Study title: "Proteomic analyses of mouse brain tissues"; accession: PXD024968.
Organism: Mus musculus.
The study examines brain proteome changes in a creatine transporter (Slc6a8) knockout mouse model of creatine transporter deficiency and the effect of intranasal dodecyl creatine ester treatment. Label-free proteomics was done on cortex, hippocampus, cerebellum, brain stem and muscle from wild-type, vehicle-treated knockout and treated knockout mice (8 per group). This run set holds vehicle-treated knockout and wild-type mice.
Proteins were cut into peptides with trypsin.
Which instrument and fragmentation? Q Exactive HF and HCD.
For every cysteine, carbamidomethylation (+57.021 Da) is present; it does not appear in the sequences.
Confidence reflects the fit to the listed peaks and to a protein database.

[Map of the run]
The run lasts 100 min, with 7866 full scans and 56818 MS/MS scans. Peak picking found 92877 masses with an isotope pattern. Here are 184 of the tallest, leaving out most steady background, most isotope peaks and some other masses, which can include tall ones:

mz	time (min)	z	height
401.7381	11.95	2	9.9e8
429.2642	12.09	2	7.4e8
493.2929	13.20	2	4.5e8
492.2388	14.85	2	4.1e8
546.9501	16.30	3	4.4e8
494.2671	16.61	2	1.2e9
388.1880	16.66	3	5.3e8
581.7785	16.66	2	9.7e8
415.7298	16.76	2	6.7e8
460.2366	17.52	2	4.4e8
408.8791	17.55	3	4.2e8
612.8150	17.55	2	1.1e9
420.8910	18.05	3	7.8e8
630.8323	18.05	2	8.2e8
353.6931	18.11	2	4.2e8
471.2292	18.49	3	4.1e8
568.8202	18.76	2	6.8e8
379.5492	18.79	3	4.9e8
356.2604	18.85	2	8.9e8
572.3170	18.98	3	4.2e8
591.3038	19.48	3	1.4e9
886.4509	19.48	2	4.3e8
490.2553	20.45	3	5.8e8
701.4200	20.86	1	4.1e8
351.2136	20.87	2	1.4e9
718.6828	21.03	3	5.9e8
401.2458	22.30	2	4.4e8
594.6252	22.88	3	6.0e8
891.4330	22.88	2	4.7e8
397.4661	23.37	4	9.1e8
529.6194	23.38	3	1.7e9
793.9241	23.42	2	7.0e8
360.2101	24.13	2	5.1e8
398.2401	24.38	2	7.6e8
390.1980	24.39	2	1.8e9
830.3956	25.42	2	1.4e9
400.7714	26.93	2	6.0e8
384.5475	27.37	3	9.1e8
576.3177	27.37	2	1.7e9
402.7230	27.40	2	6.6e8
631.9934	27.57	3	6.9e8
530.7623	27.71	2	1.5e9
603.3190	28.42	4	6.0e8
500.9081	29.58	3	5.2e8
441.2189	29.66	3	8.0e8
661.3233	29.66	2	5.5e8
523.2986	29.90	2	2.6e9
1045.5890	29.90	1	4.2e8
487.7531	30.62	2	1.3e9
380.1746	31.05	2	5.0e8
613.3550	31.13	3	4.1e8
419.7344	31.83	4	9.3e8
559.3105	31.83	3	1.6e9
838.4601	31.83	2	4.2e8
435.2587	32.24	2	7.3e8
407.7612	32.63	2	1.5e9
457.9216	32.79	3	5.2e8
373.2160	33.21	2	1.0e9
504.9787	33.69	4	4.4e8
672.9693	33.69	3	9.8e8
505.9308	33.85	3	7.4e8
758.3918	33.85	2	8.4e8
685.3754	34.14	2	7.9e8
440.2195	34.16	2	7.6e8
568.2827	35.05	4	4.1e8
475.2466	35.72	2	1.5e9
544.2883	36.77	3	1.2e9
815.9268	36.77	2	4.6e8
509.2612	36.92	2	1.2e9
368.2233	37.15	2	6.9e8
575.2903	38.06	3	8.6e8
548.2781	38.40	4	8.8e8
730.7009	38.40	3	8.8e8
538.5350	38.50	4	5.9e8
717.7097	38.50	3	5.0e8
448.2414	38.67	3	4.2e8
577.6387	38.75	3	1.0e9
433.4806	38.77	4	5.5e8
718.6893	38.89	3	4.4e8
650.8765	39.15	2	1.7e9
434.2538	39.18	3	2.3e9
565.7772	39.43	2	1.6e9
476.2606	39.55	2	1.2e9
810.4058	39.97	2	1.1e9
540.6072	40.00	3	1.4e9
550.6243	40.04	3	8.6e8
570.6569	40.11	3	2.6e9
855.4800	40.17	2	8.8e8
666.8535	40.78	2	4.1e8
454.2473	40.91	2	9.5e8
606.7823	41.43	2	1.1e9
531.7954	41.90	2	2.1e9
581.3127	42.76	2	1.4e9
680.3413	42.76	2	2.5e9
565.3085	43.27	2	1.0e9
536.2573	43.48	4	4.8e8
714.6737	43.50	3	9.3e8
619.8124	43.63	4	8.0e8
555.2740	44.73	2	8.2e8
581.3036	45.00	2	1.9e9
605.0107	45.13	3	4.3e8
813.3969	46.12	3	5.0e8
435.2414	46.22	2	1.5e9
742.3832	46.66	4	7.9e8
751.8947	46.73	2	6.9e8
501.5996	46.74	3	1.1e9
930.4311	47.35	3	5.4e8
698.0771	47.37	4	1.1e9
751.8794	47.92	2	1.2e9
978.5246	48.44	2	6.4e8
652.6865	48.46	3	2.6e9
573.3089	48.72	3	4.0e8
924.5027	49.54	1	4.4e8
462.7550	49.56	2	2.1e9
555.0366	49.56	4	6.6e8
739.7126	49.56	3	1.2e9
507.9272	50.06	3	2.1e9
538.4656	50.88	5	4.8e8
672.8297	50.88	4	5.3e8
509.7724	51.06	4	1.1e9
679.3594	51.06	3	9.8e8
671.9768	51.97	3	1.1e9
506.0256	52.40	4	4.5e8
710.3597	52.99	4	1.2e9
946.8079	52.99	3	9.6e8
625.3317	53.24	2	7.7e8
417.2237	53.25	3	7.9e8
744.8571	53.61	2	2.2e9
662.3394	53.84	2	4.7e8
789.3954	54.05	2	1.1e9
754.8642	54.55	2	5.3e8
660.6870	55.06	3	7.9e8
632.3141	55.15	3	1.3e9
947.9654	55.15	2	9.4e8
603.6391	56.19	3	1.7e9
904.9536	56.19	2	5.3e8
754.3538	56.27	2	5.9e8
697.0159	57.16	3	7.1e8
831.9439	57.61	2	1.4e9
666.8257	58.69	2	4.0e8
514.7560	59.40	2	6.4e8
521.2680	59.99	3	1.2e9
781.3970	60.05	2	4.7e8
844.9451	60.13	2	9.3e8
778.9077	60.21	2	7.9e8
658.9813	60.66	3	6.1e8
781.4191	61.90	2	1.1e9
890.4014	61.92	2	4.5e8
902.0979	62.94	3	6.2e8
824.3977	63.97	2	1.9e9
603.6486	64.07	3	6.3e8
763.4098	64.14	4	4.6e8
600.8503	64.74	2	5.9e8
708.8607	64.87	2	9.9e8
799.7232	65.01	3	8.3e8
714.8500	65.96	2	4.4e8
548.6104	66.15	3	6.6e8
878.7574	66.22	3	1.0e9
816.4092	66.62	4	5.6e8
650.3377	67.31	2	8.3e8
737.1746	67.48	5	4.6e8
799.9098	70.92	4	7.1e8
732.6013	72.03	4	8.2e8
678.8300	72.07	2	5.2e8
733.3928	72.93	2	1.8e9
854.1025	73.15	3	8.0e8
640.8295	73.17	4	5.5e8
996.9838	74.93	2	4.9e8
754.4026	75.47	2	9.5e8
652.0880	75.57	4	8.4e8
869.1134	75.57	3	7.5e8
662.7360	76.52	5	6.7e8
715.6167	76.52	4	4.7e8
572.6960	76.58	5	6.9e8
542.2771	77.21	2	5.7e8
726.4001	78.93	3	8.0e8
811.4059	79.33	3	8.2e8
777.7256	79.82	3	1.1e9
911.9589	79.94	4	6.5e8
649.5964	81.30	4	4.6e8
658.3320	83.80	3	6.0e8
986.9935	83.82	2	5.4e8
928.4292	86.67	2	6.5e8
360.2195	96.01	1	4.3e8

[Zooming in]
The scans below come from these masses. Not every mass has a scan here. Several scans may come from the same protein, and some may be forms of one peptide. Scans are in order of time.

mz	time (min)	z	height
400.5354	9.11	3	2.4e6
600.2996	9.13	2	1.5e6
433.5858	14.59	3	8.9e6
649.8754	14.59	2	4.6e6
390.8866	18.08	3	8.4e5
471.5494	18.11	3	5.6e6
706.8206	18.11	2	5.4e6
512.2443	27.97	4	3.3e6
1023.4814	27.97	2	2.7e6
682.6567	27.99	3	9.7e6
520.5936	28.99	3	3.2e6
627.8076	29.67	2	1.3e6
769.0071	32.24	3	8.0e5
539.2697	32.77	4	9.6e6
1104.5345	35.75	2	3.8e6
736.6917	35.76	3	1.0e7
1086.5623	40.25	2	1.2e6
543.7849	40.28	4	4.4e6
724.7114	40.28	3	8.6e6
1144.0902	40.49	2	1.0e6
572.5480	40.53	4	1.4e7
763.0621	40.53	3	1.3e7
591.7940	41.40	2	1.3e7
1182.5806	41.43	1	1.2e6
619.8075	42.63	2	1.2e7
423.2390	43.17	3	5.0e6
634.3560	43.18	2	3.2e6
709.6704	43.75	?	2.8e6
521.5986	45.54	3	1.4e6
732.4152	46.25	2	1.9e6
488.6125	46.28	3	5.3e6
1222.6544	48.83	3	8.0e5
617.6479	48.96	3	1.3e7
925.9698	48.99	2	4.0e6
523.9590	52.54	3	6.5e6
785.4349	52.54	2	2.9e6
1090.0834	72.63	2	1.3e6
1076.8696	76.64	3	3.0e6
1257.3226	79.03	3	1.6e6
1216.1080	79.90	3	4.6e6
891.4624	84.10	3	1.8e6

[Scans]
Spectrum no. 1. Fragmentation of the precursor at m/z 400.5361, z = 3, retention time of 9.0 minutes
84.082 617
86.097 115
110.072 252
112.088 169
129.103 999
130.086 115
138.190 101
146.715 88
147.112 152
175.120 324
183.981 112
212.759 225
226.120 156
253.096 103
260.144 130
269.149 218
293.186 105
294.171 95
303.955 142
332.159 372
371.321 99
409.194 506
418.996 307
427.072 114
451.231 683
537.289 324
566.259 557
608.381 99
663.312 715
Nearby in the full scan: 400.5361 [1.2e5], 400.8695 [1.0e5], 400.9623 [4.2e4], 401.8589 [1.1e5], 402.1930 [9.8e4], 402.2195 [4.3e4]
Fragment assignments: 175.120 -> y1, 451.231 -> y3, 226.120 -> y3++, 566.259 -> y4, 663.312 -> y5, 332.159 -> y5++, 294.171 -> b2, 409.194 -> b3, 537.289 -> b4, 269.149 -> b4++, 260.144 -> b4-H2O++, 253.096 -> internal-HD, 84.082 -> imm. K-NH3, 110.072 -> imm. H, 112.088 -> imm. R-NH3
Assignment: RHDKPDFER
Probability: 99%

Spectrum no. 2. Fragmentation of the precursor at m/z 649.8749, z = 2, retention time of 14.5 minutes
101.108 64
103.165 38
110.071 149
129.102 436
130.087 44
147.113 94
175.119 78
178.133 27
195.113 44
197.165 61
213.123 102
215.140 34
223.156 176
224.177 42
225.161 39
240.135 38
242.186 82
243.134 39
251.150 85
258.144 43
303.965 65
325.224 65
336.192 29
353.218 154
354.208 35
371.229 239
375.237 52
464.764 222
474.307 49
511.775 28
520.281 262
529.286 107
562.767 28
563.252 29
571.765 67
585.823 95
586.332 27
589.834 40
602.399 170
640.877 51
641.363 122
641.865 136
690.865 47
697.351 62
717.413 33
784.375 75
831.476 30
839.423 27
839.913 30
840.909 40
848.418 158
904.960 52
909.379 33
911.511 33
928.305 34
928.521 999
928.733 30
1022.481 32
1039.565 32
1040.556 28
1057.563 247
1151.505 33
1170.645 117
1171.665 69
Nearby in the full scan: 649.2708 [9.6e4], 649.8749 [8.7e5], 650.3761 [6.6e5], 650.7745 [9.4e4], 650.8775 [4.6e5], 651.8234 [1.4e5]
Fragment assignments: 175.119 -> y1, 375.237 -> y3, 474.307 -> y4, 602.399 -> y5, 831.476 -> y7, 928.521 -> y8, 464.764 -> y8++, 1057.563 -> y9, 529.286 -> y9++, 1170.645 -> y10, 585.823 -> y10++, 242.186 -> b2, 371.229 -> b3, 697.351 -> b6, 520.281 -> y9-H2O++, 224.177 -> b2-H2O, 225.161 -> b2-NH3, 353.218 -> b3-H2O, 101.108 -> a1, 641.363 -> prec-NH3++, 215.140 -> internal-LE-CO, 243.134 -> internal-LE, 641.865 -> prec-NH3++ iso1
Assignment: KLEPNDKVVTR
Probability: 99%

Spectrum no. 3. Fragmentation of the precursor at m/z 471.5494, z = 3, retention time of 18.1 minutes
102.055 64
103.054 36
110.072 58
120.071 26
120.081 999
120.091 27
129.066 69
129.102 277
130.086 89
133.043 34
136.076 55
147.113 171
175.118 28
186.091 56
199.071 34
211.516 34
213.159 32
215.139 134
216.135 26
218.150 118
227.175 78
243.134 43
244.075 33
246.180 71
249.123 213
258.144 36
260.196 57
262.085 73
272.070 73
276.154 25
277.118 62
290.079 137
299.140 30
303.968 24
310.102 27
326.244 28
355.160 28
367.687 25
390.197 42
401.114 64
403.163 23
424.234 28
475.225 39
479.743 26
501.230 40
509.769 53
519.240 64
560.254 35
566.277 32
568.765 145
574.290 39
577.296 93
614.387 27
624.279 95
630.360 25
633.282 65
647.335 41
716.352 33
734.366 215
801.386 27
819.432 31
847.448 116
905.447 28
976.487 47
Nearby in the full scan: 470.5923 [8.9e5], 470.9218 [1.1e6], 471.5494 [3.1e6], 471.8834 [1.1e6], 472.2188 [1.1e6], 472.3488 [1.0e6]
Fragment assignments: 147.113 -> y1, 276.154 -> y2, 390.197 -> y3, 519.240 -> y4, 647.335 -> y5, 734.366 -> y6, 367.687 -> y6++, 847.448 -> y7, 424.234 -> y7++, 976.487 -> y8, 568.765 -> y9++, 633.282 -> y10++, 277.118 -> b2, 129.102 -> y1-H2O, 130.086 -> y1-NH3, 258.144 -> y2-H2O, 501.230 -> y4-H2O, 716.352 -> y6-H2O, 479.743 -> y8-H2O++, 560.254 -> y9-NH3++, 624.279 -> y10-H2O++, 249.123 -> a2, 215.139 -> internal-EI-CO, 216.135 -> internal-SK, 243.134 -> internal-EI, 262.085 -> internal-EC-CO, 272.070 -> internal-EC-H2O, 290.079 -> internal-EC, 403.163 -> internal-CEI, 102.055 -> imm. E, 120.081 -> imm. F, 133.043 -> imm. C(cam)
Assignment: FECEISKENEK
Probability: 99%

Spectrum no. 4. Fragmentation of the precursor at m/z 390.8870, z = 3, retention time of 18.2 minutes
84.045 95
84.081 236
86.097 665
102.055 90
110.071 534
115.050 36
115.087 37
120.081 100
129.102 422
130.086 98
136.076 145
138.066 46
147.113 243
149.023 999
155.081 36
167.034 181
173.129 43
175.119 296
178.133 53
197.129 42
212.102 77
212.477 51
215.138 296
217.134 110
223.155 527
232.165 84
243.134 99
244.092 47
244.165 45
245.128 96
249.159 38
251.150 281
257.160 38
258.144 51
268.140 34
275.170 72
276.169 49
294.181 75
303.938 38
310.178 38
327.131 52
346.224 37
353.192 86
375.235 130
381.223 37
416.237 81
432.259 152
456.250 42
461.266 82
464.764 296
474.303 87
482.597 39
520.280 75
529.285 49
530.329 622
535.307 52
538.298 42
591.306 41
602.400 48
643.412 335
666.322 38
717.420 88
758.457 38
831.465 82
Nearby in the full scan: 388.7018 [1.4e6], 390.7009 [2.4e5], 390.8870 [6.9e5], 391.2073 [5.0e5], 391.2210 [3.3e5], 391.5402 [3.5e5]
Against scan 2, the neutral mass is about 128.10 Da lighter. The peaks in common include that scan's y1, y3, y4, y5, y7, y8++ and y9++. Moved by the same mass: that scan's b3 to 243.134 (b2 here).
Fragment assignments: 175.119 -> y1, 276.169 -> y2, 375.235 -> y3, 474.303 -> y4, 602.400 -> y5, 717.420 -> y6, 831.465 -> y7, 416.237 -> y7++, 464.764 -> y8++, 310.178 -> y8+++, 529.285 -> y9++, 353.192 -> y9+++, 243.134 -> b2, 456.250 -> y8-NH3++, 520.280 -> y9-H2O++, 215.138 -> a2, 327.131 -> internal-PND, 84.045 -> imm. E-H2O, 84.081 -> imm. K-NH3, 86.097 -> imm. L/I, 102.055 -> imm. E
Assignment: LEPNDKVVTR
Probability: 99%

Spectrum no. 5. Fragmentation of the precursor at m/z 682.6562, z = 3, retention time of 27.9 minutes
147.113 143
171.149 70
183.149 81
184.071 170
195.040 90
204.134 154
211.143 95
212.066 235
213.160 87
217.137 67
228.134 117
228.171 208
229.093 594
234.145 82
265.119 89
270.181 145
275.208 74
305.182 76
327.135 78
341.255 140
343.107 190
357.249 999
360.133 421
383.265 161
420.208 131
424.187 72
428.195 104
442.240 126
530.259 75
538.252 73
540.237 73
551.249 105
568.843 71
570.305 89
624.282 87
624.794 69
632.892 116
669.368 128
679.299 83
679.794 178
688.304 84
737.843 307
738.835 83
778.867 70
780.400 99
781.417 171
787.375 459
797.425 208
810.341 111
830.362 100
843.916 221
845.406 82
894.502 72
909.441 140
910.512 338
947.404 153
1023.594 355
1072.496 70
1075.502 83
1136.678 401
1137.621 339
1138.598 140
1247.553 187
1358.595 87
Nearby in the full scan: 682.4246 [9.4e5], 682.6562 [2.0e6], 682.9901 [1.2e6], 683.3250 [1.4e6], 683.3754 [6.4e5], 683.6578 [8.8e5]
Fragment assignments: 147.113 -> y1, 204.134 -> y2, 420.208 -> y4, 551.249 -> y5, 810.341 -> y7, 947.404 -> y8, 1075.502 -> y9, 538.252 -> y9++, 1247.553 -> y11, 624.282 -> y11++, 688.304 -> y12++, 737.843 -> y13++, 787.375 -> y14++, 843.916 -> y15++, 909.441 -> y16++, 229.093 -> b2, 360.133 -> b3, 1358.595 -> y12-NH3, 679.299 -> y12-H2O++, 679.794 -> y12-NH3++, 778.867 -> y14-NH3++, 212.066 -> b2-NH3, 343.107 -> b3-NH3, 213.160 -> internal-IV, 228.134 -> internal-VQ
Assignment: NNMIVVQGDKHQMMSEGK
Probability: 99%

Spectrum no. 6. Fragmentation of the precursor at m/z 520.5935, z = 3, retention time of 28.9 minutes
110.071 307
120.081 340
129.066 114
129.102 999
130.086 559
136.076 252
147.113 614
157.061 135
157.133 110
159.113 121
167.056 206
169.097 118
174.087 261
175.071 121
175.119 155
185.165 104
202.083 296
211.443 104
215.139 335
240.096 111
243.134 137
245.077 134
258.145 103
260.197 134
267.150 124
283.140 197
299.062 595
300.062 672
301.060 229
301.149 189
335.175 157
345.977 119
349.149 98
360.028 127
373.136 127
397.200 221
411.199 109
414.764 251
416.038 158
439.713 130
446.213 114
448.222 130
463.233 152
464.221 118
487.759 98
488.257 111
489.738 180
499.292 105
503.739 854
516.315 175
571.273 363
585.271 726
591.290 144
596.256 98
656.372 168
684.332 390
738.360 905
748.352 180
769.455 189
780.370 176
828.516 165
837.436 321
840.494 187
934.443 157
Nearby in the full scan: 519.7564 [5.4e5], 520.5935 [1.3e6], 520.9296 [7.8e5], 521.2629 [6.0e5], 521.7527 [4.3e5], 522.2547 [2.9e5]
Fragment assignments: 147.113 -> y1, 260.197 -> y2, 684.332 -> b6, 411.199 -> b7++, 439.713 -> b8++, 503.739 -> b9++, 585.271 -> b10++, 129.102 -> y1-H2O, 130.086 -> y1-NH3, 175.071 -> a2, 349.149 -> internal-GQY, 110.071 -> imm. H, 136.076 -> imm. Y
Assignment: DSLRPDHGQYMIK
Probability: 99%

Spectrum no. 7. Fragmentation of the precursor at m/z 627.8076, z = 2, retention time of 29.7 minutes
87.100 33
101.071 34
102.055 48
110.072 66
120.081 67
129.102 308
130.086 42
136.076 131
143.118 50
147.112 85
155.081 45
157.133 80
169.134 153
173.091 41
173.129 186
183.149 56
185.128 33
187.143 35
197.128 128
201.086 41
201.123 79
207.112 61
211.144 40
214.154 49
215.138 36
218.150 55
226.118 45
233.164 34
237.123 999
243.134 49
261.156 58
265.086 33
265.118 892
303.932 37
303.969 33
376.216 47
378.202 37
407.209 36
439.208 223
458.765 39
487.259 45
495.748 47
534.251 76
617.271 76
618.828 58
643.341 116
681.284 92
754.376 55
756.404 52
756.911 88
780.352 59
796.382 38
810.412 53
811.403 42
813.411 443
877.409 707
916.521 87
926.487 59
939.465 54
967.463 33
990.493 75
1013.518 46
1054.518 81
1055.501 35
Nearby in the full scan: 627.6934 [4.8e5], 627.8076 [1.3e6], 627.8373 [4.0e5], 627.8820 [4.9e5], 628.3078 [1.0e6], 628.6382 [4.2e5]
Fragment assignments: 147.112 -> y1, 261.156 -> y2, 534.251 -> y5, 681.284 -> y6, 780.352 -> y7, 877.409 -> y8, 439.208 -> y8++, 990.493 -> y9, 495.748 -> y9++, 265.118 -> b2, 378.202 -> b3, 129.102 -> y1-H2O, 130.086 -> y1-NH3, 813.411 -> y8-CH4SO, 407.209 -> y8-CH4SO++, 926.487 -> y9-CH4SO, 237.123 -> a2, 169.134 -> internal-PV-CO, 183.149 -> internal-IP-CO, 197.128 -> internal-PV, 211.144 -> internal-IP, 102.055 -> imm. E, 136.076 -> imm. Y
Assignment: TYIPVM[Oxidation]SGENK
Probability: 99%

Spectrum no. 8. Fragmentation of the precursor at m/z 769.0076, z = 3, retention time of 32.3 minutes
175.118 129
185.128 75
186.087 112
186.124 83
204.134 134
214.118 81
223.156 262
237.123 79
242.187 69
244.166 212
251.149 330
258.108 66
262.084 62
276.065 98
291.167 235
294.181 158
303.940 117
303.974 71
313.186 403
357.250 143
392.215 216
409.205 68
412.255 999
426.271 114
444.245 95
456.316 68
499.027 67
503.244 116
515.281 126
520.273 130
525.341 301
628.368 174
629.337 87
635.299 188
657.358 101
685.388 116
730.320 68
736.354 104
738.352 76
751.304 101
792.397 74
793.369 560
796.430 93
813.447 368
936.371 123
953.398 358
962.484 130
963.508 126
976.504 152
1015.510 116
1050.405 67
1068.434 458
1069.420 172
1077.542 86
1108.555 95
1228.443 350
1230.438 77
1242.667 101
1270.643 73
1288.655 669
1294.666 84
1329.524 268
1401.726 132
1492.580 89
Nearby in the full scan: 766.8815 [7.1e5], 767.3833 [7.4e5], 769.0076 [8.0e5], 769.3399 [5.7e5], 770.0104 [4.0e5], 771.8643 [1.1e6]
Fragment assignments: 204.134 -> y2, 291.167 -> y3, 392.215 -> y4, 520.273 -> y5, 635.299 -> y6, 736.354 -> y7, 793.369 -> y8, 953.398 -> y9, 1068.434 -> y10, 1228.443 -> y11, 1329.524 -> y12, 1492.580 -> y13, 185.128 -> b2, 515.281 -> b5, 628.368 -> b6, 685.388 -> b7, 813.447 -> b8, 976.504 -> b9, 1077.542 -> b10, 186.124 -> y2-H2O, 503.244 -> y5-NH3, 936.371 -> y9-NH3, 1050.405 -> y10-H2O, 796.430 -> b8-NH3, 186.087 -> internal-GQ, 242.187 -> internal-LK, 262.084 -> internal-TC, 276.065 -> internal-CD, 444.245 -> internal-LKSD
Assignment: ALKSDIGQYTCDCGTDQTSGK
Probability: 99%

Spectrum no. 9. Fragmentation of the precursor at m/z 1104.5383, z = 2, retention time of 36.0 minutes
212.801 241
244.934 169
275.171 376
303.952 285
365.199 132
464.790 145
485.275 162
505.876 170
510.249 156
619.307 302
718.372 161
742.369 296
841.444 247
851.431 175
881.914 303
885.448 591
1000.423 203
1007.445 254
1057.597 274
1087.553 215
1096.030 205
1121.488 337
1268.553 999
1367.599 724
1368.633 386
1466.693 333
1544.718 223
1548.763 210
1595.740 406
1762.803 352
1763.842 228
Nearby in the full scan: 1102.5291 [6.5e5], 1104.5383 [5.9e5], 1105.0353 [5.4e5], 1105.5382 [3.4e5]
Fragment assignments: 275.171 -> y3, 619.307 -> y6, 718.372 -> y7, 1007.445 -> y9, 1121.488 -> y10, 1268.553 -> y11, 1466.693 -> y13, 1595.740 -> y14, 485.275 -> b4, 742.369 -> b6, 841.444 -> b7, 1096.030 -> prec-NH3++
Assignment: VKEQQEVVFNCEVNTEGAK
Probability: 99%

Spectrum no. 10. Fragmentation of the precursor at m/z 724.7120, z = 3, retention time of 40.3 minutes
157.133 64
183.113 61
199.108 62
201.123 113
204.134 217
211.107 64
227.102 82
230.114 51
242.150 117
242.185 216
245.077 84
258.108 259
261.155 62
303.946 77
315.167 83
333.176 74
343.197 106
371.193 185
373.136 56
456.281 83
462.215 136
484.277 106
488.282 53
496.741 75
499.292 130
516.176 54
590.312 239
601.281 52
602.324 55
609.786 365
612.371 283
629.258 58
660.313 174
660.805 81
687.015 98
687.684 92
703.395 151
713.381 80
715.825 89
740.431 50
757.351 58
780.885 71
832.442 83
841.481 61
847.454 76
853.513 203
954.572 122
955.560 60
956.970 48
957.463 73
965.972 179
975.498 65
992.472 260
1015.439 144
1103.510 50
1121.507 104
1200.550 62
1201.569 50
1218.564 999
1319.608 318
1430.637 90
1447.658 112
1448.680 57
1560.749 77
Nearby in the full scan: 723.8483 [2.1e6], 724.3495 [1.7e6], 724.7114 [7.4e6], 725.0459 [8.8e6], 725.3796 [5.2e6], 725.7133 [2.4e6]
Fragment assignments: 204.134 -> y2, 333.176 -> y3, 462.215 -> y4, 590.312 -> y5, 703.395 -> y6, 832.442 -> y7, 992.472 -> y8, 496.741 -> y8++, 1121.507 -> y9, 1218.564 -> y10, 609.786 -> y10++, 1319.608 -> y11, 660.313 -> y11++, 1447.658 -> y12, 1560.749 -> y13, 780.885 -> y13++, 965.972 -> y17++, 687.015 -> y18+++, 242.185 -> b2, 499.292 -> b5, 612.371 -> b6, 853.513 -> b8, 954.572 -> b9, 315.167 -> y3-H2O, 343.197 -> y6-H2O++, 1103.510 -> y9-H2O, 1200.550 -> y10-H2O, 601.281 -> y10-NH3++, 1430.637 -> y12-NH3, 715.825 -> y12-NH3++, 956.970 -> y17-H2O++, 957.463 -> y17-NH3++, 847.454 -> b15-NH3++, 199.108 -> internal-TP, 227.102 -> internal-PE, 230.114 -> internal-QT, 242.150 -> internal-LQ, 258.108 -> internal-GEA, 371.193 -> internal-GEAL, 456.281 -> internal-LLQT, 516.176 -> internal-PECE, 629.258 -> internal-PECEI, 757.351 -> internal-PECEIK
Assignment: LKGEALLQTPECEIKEEGK
Probability: 99%

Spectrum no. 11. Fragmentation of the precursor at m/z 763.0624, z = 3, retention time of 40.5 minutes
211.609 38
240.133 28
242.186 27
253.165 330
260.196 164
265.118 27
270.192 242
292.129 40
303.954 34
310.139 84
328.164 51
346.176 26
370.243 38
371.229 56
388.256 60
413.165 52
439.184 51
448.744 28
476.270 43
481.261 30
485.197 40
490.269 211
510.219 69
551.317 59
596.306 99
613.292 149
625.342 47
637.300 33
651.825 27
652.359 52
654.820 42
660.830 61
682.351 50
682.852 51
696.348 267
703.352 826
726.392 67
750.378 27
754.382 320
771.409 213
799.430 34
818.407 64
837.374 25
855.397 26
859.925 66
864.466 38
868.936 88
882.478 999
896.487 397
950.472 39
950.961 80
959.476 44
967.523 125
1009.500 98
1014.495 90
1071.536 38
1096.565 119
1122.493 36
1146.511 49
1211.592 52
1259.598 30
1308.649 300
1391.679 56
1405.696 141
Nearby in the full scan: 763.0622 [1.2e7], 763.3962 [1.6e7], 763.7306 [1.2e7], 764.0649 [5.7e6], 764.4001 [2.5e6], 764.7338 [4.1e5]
Fragment assignments: 260.196 -> y2, 388.256 -> y3, 551.317 -> y4, 652.359 -> y5, 799.430 -> y6, 896.487 -> y7, 448.744 -> y7++, 967.523 -> y8, 1096.565 -> y9, 1211.592 -> y10, 1308.649 -> y11, 654.820 -> y11++, 1405.696 -> y12, 703.352 -> y12++, 1009.500 -> y19++, 270.192 -> b2, 625.342 -> b7, 754.382 -> b8, 882.478 -> b9, 490.269 -> b10++, 596.306 -> b12++, 660.830 -> b13++, 1391.679 -> b14, 696.348 -> b14++, 818.407 -> b16++, 868.936 -> b17++, 950.472 -> b18++, 1014.495 -> b19++, 242.186 -> y2-H2O, 370.243 -> y3-H2O, 371.229 -> y3-NH3, 253.165 -> b2-NH3, 864.466 -> b9-H2O, 481.261 -> b10-H2O++, 651.825 -> b13-H2O++, 859.925 -> b17-H2O++, 726.392 -> a8, 265.118 -> internal-TY, 292.129 -> internal-YQ, 310.139 -> internal-PPD, 328.164 -> internal-PFT-H2O, 346.176 -> internal-PFT, 413.165 -> internal-PDEA, 439.184 -> internal-PPDE, 485.197 -> internal-PGSGGE, 510.219 -> internal-PPDEA, 637.300 -> internal-PFTYQ, 750.378 -> internal-PFTYQL
Assignment: LRPGSGGEKPPDEAPFTYQLK
Probability: 99%

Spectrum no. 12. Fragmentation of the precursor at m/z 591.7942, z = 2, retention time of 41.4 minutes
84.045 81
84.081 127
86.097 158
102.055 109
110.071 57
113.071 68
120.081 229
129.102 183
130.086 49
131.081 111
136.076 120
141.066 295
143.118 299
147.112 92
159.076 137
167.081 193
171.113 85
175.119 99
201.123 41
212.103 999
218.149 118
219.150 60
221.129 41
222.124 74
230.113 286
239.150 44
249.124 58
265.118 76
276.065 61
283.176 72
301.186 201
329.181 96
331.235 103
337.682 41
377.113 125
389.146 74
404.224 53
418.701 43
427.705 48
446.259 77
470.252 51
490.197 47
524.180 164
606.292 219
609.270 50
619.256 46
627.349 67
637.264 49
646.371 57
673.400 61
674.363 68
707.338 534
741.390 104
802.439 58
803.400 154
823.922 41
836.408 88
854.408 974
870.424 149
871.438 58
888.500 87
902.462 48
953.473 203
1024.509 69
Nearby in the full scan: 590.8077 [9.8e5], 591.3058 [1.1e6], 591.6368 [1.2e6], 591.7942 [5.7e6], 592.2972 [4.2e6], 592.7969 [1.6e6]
Fragment assignments: 147.112 -> y1, 218.149 -> y2, 331.235 -> y3, 446.259 -> y4, 606.292 -> y5, 707.338 -> y6, 854.408 -> y7, 427.705 -> y7++, 953.473 -> y8, 1024.509 -> y9, 159.076 -> b2, 230.113 -> b3, 329.181 -> b4, 129.102 -> y1-H2O, 130.086 -> y1-NH3, 201.123 -> y2-NH3, 418.701 -> y7-H2O++, 141.066 -> b2-H2O, 212.103 -> b3-H2O, 131.081 -> a2, 301.186 -> a4, 143.118 -> internal-AV-CO, 171.113 -> internal-AV, 221.129 -> internal-FT-CO, 249.124 -> internal-FT, 276.065 -> internal-CD, 377.113 -> internal-TCD, 389.146 -> internal-CDI, 490.197 -> internal-TCDI, 524.180 -> internal-FTCD, 84.081 -> imm. K-NH3, 86.097 -> imm. L/I, 120.081 -> imm. F
Assignment: GTAVFTCDIAK
Probability: 99%
Further peaks fit a co-eluting peptide: VRELENEVENEQKR [z=3] - 175.119 -> y1, 627.349 -> b5, 741.390 -> b6, 803.400 -> y6, 870.424 -> b7, 902.462 -> y7

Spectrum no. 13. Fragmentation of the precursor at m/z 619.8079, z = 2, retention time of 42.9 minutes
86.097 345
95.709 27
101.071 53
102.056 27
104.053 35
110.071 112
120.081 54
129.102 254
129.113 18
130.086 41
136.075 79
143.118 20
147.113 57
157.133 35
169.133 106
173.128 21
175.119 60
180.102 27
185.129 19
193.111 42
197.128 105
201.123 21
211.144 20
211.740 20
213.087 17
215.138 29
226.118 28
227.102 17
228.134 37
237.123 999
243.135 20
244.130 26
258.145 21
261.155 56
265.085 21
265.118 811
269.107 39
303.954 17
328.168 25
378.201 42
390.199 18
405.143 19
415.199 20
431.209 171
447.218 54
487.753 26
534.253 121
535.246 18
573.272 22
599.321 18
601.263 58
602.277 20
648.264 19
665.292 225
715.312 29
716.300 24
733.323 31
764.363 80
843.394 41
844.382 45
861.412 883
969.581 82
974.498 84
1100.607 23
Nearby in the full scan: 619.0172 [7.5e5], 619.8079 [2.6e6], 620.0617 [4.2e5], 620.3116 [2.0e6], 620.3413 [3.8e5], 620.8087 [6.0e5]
Relative to scan 7, the neutral mass is about 16.00 Da lighter. Shared peaks include scan 7's b2, b3, y1, y2 and y5. Moved by the same mass, divided by the ion's charge: scan 7's y6 to 665.292, y7 to 764.363, y8 to 861.412, y8++ to 431.209, y9 to 974.498.
Fragment assignments: 147.113 -> y1, 261.155 -> y2, 390.199 -> y3, 447.218 -> y4, 534.253 -> y5, 665.292 -> y6, 764.363 -> y7, 861.412 -> y8, 431.209 -> y8++, 974.498 -> y9, 487.753 -> y9++, 265.118 -> b2, 378.201 -> b3, 129.102 -> y1-H2O, 130.086 -> y1-NH3, 244.130 -> y2-NH3, 648.264 -> y6-NH3, 843.394 -> y8-H2O, 844.382 -> y8-NH3, 237.123 -> a2, 169.133 -> internal-PV-CO, 197.128 -> internal-PV, 211.144 -> internal-IP, 328.168 -> internal-PVM, 405.143 -> internal-MSGE, 415.199 -> internal-PVMS, 601.263 -> internal-PVMSGE, 86.097 -> imm. L/I, 102.056 -> imm. E, 104.053 -> imm. M, 136.075 -> imm. Y
Assignment: TYIPVMSGENK
Probability: 99%

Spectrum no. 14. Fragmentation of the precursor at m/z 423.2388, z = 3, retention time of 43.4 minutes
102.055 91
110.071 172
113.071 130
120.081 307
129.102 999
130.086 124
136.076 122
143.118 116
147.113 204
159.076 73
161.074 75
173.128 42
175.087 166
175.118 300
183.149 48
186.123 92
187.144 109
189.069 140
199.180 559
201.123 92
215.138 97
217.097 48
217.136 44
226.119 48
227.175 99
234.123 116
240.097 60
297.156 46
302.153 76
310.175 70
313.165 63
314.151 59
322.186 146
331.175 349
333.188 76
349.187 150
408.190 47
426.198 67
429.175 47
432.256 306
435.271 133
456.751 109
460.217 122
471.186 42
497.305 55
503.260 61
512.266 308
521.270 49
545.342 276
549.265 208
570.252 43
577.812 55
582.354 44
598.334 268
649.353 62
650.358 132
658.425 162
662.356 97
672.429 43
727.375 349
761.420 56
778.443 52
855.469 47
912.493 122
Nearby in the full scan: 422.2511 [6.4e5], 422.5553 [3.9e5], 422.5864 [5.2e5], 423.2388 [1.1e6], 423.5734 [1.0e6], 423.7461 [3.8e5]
Fragment assignments: 175.118 -> y1, 322.186 -> y2, 435.271 -> y3, 598.334 -> y4, 727.375 -> y5, 855.469 -> y6, 912.493 -> y7, 456.751 -> y7++, 521.270 -> y8++, 577.812 -> y9++, 227.175 -> b2, 512.266 -> y8-H2O++, 199.180 -> a2, 102.055 -> imm. E, 120.081 -> imm. F, 136.076 -> imm. Y
Assignment: LIEGKEYLFR
Probability: 99%

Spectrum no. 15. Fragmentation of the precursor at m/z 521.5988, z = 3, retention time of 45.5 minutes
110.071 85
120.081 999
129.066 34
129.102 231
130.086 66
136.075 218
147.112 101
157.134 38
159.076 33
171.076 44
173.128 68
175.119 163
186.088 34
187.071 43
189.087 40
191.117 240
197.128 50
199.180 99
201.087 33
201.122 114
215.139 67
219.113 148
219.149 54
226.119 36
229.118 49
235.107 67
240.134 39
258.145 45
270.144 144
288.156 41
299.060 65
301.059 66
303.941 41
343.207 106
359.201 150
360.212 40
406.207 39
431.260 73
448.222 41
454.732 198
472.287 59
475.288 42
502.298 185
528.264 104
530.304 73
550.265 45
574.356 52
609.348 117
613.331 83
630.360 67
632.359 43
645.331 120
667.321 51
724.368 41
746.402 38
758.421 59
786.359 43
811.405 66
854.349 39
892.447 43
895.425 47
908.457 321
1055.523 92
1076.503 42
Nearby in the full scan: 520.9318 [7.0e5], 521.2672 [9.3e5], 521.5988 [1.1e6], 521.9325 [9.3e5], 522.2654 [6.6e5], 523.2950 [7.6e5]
Fragment assignments: 147.112 -> y1, 431.260 -> y4, 502.298 -> y5, 630.360 -> y6, 892.447 -> y8, 229.118 -> b2, 786.359 -> b8, 129.102 -> y1-H2O, 130.086 -> y1-NH3, 613.331 -> y6-NH3, 201.122 -> a2, 120.081 -> imm. F
Assignment: LDQTGGVDFQAANVK
Probability: 99%

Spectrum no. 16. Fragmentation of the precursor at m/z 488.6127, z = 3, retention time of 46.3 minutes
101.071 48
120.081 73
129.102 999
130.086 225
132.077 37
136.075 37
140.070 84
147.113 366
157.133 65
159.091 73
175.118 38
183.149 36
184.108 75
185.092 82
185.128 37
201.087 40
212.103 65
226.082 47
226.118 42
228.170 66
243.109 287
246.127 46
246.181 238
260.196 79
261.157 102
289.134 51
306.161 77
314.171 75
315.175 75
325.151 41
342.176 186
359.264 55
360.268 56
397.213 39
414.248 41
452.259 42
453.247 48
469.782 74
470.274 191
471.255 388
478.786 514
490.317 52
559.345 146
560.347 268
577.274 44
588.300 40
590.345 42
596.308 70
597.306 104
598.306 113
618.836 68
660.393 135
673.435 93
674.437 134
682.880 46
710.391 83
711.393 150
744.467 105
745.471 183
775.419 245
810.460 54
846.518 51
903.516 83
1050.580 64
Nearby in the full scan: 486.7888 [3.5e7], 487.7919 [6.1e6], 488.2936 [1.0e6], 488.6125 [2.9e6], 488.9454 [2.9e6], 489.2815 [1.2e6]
Fragment assignments: 147.113 -> y1, 260.196 -> y2, 660.393 -> y6, 775.419 -> y7, 903.516 -> y8, 452.259 -> y8++, 1050.580 -> y9, 618.836 -> y10++, 682.880 -> y11++, 228.170 -> b2, 414.248 -> b3, 129.102 -> y1-H2O, 130.086 -> y1-NH3, 577.274 -> internal-WFKN[Deamidated], 590.345 -> internal-KWFK, 120.081 -> imm. F, 159.091 -> imm. W
Assignment: VKWFKN[Deamidated]GTEILK
Probability: 95%

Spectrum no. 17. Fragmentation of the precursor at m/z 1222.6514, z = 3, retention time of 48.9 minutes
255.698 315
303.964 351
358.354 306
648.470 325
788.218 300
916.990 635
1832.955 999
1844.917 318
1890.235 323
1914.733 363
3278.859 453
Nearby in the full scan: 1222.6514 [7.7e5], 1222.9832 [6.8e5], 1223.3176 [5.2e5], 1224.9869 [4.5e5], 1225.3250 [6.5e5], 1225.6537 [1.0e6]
Fragment assignments: 916.990 -> y16++, 1832.955 -> b18
Assignment: FGCGPPVEIGPILAVDPLGPPTSPERLTYTERTK with an M+1 precursor
Probability: 60%

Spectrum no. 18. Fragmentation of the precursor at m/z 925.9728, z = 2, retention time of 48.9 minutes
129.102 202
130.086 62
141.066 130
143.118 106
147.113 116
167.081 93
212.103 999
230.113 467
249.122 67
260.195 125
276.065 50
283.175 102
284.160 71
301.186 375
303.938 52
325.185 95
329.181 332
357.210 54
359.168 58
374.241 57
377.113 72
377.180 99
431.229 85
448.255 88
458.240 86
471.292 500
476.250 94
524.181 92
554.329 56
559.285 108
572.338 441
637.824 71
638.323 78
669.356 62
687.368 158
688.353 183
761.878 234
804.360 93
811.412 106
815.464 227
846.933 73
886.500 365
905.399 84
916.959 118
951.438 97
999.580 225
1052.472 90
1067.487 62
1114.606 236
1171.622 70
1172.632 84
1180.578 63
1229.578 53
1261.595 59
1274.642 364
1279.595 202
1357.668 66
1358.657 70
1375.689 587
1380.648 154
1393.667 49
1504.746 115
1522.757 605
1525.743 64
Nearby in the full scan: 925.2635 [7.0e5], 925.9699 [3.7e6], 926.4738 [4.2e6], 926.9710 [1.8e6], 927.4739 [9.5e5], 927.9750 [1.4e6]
Relative to scan 12, the neutral mass is about 668.36 Da heavier. The peaks in common include scan 12's b3, b4 and y1. Shifted by that mass: that scan's y2 to 886.500 (y8 here), y3 to 999.580 (y9 here), y4 to 1114.606 (y10 here), y5 to 1274.642 (y11 here), y6 to 1375.689 (y12 here).
Fragment assignments: 147.113 -> y1, 260.195 -> y2, 374.241 -> y3, 471.292 -> y4, 572.338 -> y5, 687.368 -> y6, 815.464 -> y7, 886.500 -> y8, 999.580 -> y9, 1114.606 -> y10, 1274.642 -> y11, 637.824 -> y11++, 1375.689 -> y12, 688.353 -> y12++, 1522.757 -> y13, 761.878 -> y13++, 811.412 -> y14++, 846.933 -> y15++, 230.113 -> b3, 329.181 -> b4, 476.250 -> b5, 1279.595 -> b12, 1380.648 -> b13, 129.102 -> y1-H2O, 130.086 -> y1-NH3, 357.210 -> y3-NH3, 554.329 -> y5-H2O, 669.356 -> y6-H2O, 1357.668 -> y12-H2O, 1358.657 -> y12-NH3, 1504.746 -> y13-H2O, 141.066 -> b2-H2O, 212.103 -> b3-H2O, 458.240 -> b5-H2O, 559.285 -> b6-H2O, 1261.595 -> b12-H2O, 301.186 -> a4, 448.255 -> a5, 916.959 -> prec-H2O++, 249.122 -> internal-FT, 276.065 -> internal-CD, 325.185 -> internal-PNI, 377.113 -> internal-TCD, 524.181 -> internal-FTCD, 638.323 -> y11++ iso1
Assignment: GTAVFTCDIAKDTPNIK
Probability: 99%

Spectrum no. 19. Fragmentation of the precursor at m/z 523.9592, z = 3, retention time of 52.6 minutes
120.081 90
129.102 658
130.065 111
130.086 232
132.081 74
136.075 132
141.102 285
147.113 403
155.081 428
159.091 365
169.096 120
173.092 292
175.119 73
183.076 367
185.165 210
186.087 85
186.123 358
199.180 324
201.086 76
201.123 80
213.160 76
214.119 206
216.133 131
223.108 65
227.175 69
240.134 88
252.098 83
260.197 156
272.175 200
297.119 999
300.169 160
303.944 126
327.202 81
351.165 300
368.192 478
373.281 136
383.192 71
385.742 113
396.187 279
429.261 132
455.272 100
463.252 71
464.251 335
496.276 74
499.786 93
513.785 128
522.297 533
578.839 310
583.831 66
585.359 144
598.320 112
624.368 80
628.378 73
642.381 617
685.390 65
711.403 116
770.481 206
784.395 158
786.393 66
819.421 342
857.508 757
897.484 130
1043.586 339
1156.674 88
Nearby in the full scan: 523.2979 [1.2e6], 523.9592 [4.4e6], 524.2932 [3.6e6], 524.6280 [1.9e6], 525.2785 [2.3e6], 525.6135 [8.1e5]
Fragment assignments: 147.113 -> y1, 260.197 -> y2, 373.281 -> y3, 585.359 -> y5, 642.381 -> y6, 770.481 -> y7, 385.742 -> y7++, 857.508 -> y8, 429.261 -> y8++, 1043.586 -> y9, 522.297 -> y9++, 1156.674 -> y10, 578.839 -> y10++, 628.378 -> y11++, 685.390 -> y12++, 201.086 -> b2, 129.102 -> y1-H2O, 130.086 -> y1-NH3, 624.368 -> y6-H2O, 513.785 -> y9-NH3++, 183.076 -> b2-H2O, 297.119 -> b3-H2O, 396.187 -> b4-H2O, 173.092 -> a2, 155.081 -> internal-GP, 185.165 -> internal-VI-CO, 186.087 -> internal-AN, 186.123 -> internal-KG, 199.180 -> internal-II-CO, 213.160 -> internal-VI, 214.119 -> internal-NV, 216.133 -> internal-SK, 227.175 -> internal-II, 272.175 -> internal-IW-CO, 300.169 -> internal-IW, 327.202 -> internal-NVI, 383.192 -> internal-GPDI, 159.091 -> imm. W
Assignment: EANVIWSKGPDIIK
Probability: 99%

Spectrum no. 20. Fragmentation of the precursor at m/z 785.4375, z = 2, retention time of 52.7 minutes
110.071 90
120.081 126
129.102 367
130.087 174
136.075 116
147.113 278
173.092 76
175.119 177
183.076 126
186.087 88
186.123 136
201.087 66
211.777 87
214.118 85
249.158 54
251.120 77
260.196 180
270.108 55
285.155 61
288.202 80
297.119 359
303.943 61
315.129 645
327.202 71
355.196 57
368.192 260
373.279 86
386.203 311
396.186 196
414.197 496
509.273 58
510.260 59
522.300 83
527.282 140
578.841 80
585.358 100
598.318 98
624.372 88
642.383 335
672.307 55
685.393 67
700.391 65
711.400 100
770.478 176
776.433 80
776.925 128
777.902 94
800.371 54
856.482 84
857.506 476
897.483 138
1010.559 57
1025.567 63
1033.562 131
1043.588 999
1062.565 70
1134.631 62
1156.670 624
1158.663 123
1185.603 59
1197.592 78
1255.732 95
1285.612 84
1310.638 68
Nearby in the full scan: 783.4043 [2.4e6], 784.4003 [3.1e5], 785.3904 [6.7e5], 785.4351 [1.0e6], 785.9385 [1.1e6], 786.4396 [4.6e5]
Same neutral mass as scan 19, at another charge and at about the same time. Recurring here: scan 19's y6, y7, y8, y9, y9++, y10, y10++ and y12++.
Fragment assignments: 147.113 -> y1, 260.196 -> y2, 373.279 -> y3, 585.358 -> y5, 642.383 -> y6, 770.478 -> y7, 857.506 -> y8, 1043.588 -> y9, 522.300 -> y9++, 1156.670 -> y10, 578.841 -> y10++, 1255.732 -> y11, 685.393 -> y12++, 201.087 -> b2, 315.129 -> b3, 414.197 -> b4, 527.282 -> b5, 1197.592 -> b11, 129.102 -> y1-H2O, 130.087 -> y1-NH3, 624.372 -> y6-H2O, 1025.567 -> y9-H2O, 183.076 -> b2-H2O, 297.119 -> b3-H2O, 396.186 -> b4-H2O, 509.273 -> b5-H2O, 510.260 -> b5-NH3, 173.092 -> a2, 386.203 -> a4, 776.433 -> prec-H2O++, 776.925 -> prec-NH3++, 186.087 -> internal-AN, 186.123 -> internal-KG, 214.118 -> internal-NV, 270.108 -> internal-GPD, 285.155 -> internal-ANV, 327.202 -> internal-NVI
Assignment: EANVIWSKGPDIIK
Probability: 99%

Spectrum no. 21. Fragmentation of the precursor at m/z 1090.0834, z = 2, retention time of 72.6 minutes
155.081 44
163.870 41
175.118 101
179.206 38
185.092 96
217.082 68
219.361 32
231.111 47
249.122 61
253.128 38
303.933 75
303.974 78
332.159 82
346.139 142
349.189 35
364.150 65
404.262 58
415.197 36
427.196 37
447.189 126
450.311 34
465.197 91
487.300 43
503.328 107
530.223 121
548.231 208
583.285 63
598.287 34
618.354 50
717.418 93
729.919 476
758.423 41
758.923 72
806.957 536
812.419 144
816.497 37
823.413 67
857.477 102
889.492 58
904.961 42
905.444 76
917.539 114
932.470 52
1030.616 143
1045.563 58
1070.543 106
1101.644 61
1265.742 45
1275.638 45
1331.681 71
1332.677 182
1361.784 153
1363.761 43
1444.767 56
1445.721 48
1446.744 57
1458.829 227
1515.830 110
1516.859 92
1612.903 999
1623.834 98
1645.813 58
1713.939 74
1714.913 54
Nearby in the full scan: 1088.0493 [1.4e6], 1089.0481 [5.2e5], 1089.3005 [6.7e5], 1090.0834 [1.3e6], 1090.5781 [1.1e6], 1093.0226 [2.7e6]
Fragment assignments: 175.118 -> y1, 404.262 -> y3, 503.328 -> y4, 618.354 -> y5, 717.418 -> y6, 816.497 -> y7, 917.539 -> y8, 1030.616 -> y9, 1101.644 -> y10, 1361.784 -> y12, 1458.829 -> y13, 729.919 -> y13++, 1515.830 -> y14, 758.423 -> y14++, 1612.903 -> y15, 806.957 -> y15++, 1713.939 -> y16, 857.477 -> y16++, 217.082 -> b2, 364.150 -> b3, 465.197 -> b4, 346.139 -> b3-H2O, 447.189 -> b4-H2O, 548.231 -> b5-H2O, 155.081 -> internal-PG, 231.111 -> internal-TF-H2O, 249.122 -> internal-TF, 332.159 -> internal-PYA, 349.189 -> internal-PGPP, 415.197 -> internal-GPPY, 583.285 -> internal-PGPPYA, 758.923 -> y14++ iso1
Assignment: DTFTTPGPPYALTVVDVTKR with an M+1 precursor
Probability: 99%

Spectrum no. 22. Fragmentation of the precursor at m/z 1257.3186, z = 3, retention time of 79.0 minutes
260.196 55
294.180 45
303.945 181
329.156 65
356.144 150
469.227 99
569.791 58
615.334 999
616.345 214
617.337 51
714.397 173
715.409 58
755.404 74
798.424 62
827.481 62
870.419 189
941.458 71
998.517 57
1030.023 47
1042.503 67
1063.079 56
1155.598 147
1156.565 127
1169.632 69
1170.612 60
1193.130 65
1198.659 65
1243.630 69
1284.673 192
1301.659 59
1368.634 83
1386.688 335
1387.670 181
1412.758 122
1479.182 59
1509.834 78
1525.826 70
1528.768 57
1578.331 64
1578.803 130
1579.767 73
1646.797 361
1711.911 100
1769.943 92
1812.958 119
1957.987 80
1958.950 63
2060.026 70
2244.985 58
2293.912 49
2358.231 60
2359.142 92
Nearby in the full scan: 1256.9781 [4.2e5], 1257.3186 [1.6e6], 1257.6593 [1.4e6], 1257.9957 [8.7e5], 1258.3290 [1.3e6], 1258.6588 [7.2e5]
Fragment assignments: 260.196 -> y2, 615.334 -> y5, 714.397 -> y6, 827.481 -> y7, 1169.632 -> y10, 1284.673 -> y11, 1412.758 -> y12, 1525.826 -> y13, 1711.911 -> y14, 1812.958 -> y15, 329.156 -> b3, 755.404 -> b7, 870.419 -> b8, 941.458 -> b9, 1042.503 -> b10, 1155.598 -> b11, 1386.688 -> b14, 1646.797 -> b16, 1957.987 -> b19, 1030.023 -> b20++, 2358.231 -> b22, 1243.630 -> b23++, 1528.768 -> b28++, 1578.331 -> b29++, 1769.943 -> y32-H2O++, 569.791 -> b11-NH3++, 1170.612 -> b22-H2O++, 356.144 -> internal-PEE, 469.227 -> internal-PEEI
Assignment: RGDEIALDATISGSPYPTITWIKDENVIVPEEIK
Probability: 99%

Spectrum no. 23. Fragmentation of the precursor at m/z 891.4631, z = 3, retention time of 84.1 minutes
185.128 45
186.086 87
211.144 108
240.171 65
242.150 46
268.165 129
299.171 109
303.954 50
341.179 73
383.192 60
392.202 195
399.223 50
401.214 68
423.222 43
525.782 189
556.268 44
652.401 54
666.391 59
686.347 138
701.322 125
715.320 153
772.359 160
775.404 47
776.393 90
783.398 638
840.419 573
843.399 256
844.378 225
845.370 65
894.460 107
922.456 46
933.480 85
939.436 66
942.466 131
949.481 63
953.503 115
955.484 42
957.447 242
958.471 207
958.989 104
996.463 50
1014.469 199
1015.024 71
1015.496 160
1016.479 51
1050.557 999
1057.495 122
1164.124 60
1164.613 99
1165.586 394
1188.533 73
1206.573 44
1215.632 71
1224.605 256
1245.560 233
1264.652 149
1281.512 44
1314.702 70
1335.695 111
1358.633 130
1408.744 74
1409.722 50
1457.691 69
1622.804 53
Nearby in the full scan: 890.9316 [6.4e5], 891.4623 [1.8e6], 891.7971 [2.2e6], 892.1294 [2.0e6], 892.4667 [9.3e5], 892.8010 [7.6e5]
Fragment assignments: 401.214 -> y3, 686.347 -> y6, 783.398 -> y7, 392.202 -> y7++, 840.419 -> y8, 953.503 -> y9, 1050.557 -> y10, 525.782 -> y10++, 1165.586 -> y11, 1264.652 -> y12, 1335.695 -> y13, 715.320 -> b7, 957.447 -> b9, 1014.469 -> b10, 1224.605 -> b12, 939.436 -> b9-H2O, 996.463 -> b10-H2O, 185.128 -> internal-LA, 211.144 -> internal-PI, 268.165 -> internal-IGP, 383.192 -> internal-AVDP, 399.223 -> internal-VEIG, 423.222 -> internal-PPVE
Assignment: FGCGPPVEIGPILAVDPLGPPTSPER
Probability: 99%

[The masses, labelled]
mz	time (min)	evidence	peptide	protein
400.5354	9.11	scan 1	RHDKPDFER	Ttn
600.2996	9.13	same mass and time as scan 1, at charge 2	RHDKPDFER	Ttn
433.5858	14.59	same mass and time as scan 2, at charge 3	KLEPNDKVVTR	Ttn
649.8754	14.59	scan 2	KLEPNDKVVTR	Ttn
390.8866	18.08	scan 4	LEPNDKVVTR	Ttn
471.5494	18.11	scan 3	FECEISKENEK	Ttn
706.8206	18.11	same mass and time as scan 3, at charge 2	FECEISKENEK	Ttn
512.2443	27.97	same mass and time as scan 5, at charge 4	NNMIVVQGDKHQMMSEGK	Ttn
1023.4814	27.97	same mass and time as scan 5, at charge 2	NNMIVVQGDKHQMMSEGK	Ttn
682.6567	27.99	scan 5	NNMIVVQGDKHQMMSEGK	Ttn
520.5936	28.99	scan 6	DSLRPDHGQYMIK	Ttn
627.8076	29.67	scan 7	TYIPVM[Oxidation]SGENK	Ttn
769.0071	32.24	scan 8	ALKSDIGQYTCDCGTDQTSGK	Ttn
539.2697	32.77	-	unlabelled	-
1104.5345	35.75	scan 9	VKEQQEVVFNCEVNTEGAK	Ttn
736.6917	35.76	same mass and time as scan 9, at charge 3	VKEQQEVVFNCEVNTEGAK	Ttn
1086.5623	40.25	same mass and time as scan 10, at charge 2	LKGEALLQTPECEIKEEGK	Ttn
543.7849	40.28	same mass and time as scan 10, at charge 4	LKGEALLQTPECEIKEEGK	Ttn
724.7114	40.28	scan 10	LKGEALLQTPECEIKEEGK	Ttn
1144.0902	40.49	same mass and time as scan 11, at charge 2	LRPGSGGEKPPDEAPFTYQLK	Ttn
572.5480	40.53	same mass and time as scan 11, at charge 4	LRPGSGGEKPPDEAPFTYQLK	Ttn
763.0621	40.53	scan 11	LRPGSGGEKPPDEAPFTYQLK	Ttn
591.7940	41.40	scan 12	GTAVFTCDIAK	Ttn
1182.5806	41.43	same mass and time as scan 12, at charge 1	GTAVFTCDIAK	Ttn
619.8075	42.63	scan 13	TYIPVMSGENK	Ttn
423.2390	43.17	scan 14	LIEGKEYLFR	Ttn
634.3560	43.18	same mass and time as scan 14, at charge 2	LIEGKEYLFR	Ttn
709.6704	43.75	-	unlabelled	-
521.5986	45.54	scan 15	LDQTGGVDFQAANVK	Ttn
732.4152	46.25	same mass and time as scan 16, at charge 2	VKWFKN[Deamidated]GTEILK	Ttn
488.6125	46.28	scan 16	VKWFKN[Deamidated]GTEILK	Ttn
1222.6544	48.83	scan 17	FGCGPPVEIGPILAVDPLGPPTSPERLTYTERTK with an M+1 precursor (uncertain)	Ttn, if the peptide is right
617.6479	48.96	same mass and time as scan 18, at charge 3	GTAVFTCDIAKDTPNIK	Ttn
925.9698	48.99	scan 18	GTAVFTCDIAKDTPNIK	Ttn
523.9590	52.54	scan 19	EANVIWSKGPDIIK	Ttn
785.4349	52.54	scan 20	EANVIWSKGPDIIK	Ttn
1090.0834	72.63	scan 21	DTFTTPGPPYALTVVDVTKR with an M+1 precursor	Ttn
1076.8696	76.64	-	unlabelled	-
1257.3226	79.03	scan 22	RGDEIALDATISGSPYPTITWIKDENVIVPEEIK	Ttn
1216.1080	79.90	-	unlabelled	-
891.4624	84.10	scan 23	FGCGPPVEIGPILAVDPLGPPTSPER	Ttn

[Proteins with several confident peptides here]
- Scans 1, 2, 3, 4, 5, 6, 7, 8, 9, 10, 11, 12, 13, 14, 15, 16, 18, 19, 20, 21, 22 and 23: 20 peptides of Titin (Ttn, A2ASS6). These scans cover residues 12880-12900, 13110-13126, 13301-13314, 13868-13888, 13930-13948, 13959-13973, 14023-14033, 14104-14115, 14182-14192, 14440-14458, 14736-14753, 15968-15987, 16314-16324, 16482-16515, 16559-16571, 16656-16665, 17064-17089 and 17124-17132 of its 35213 residues. Scan 17 may belong here too.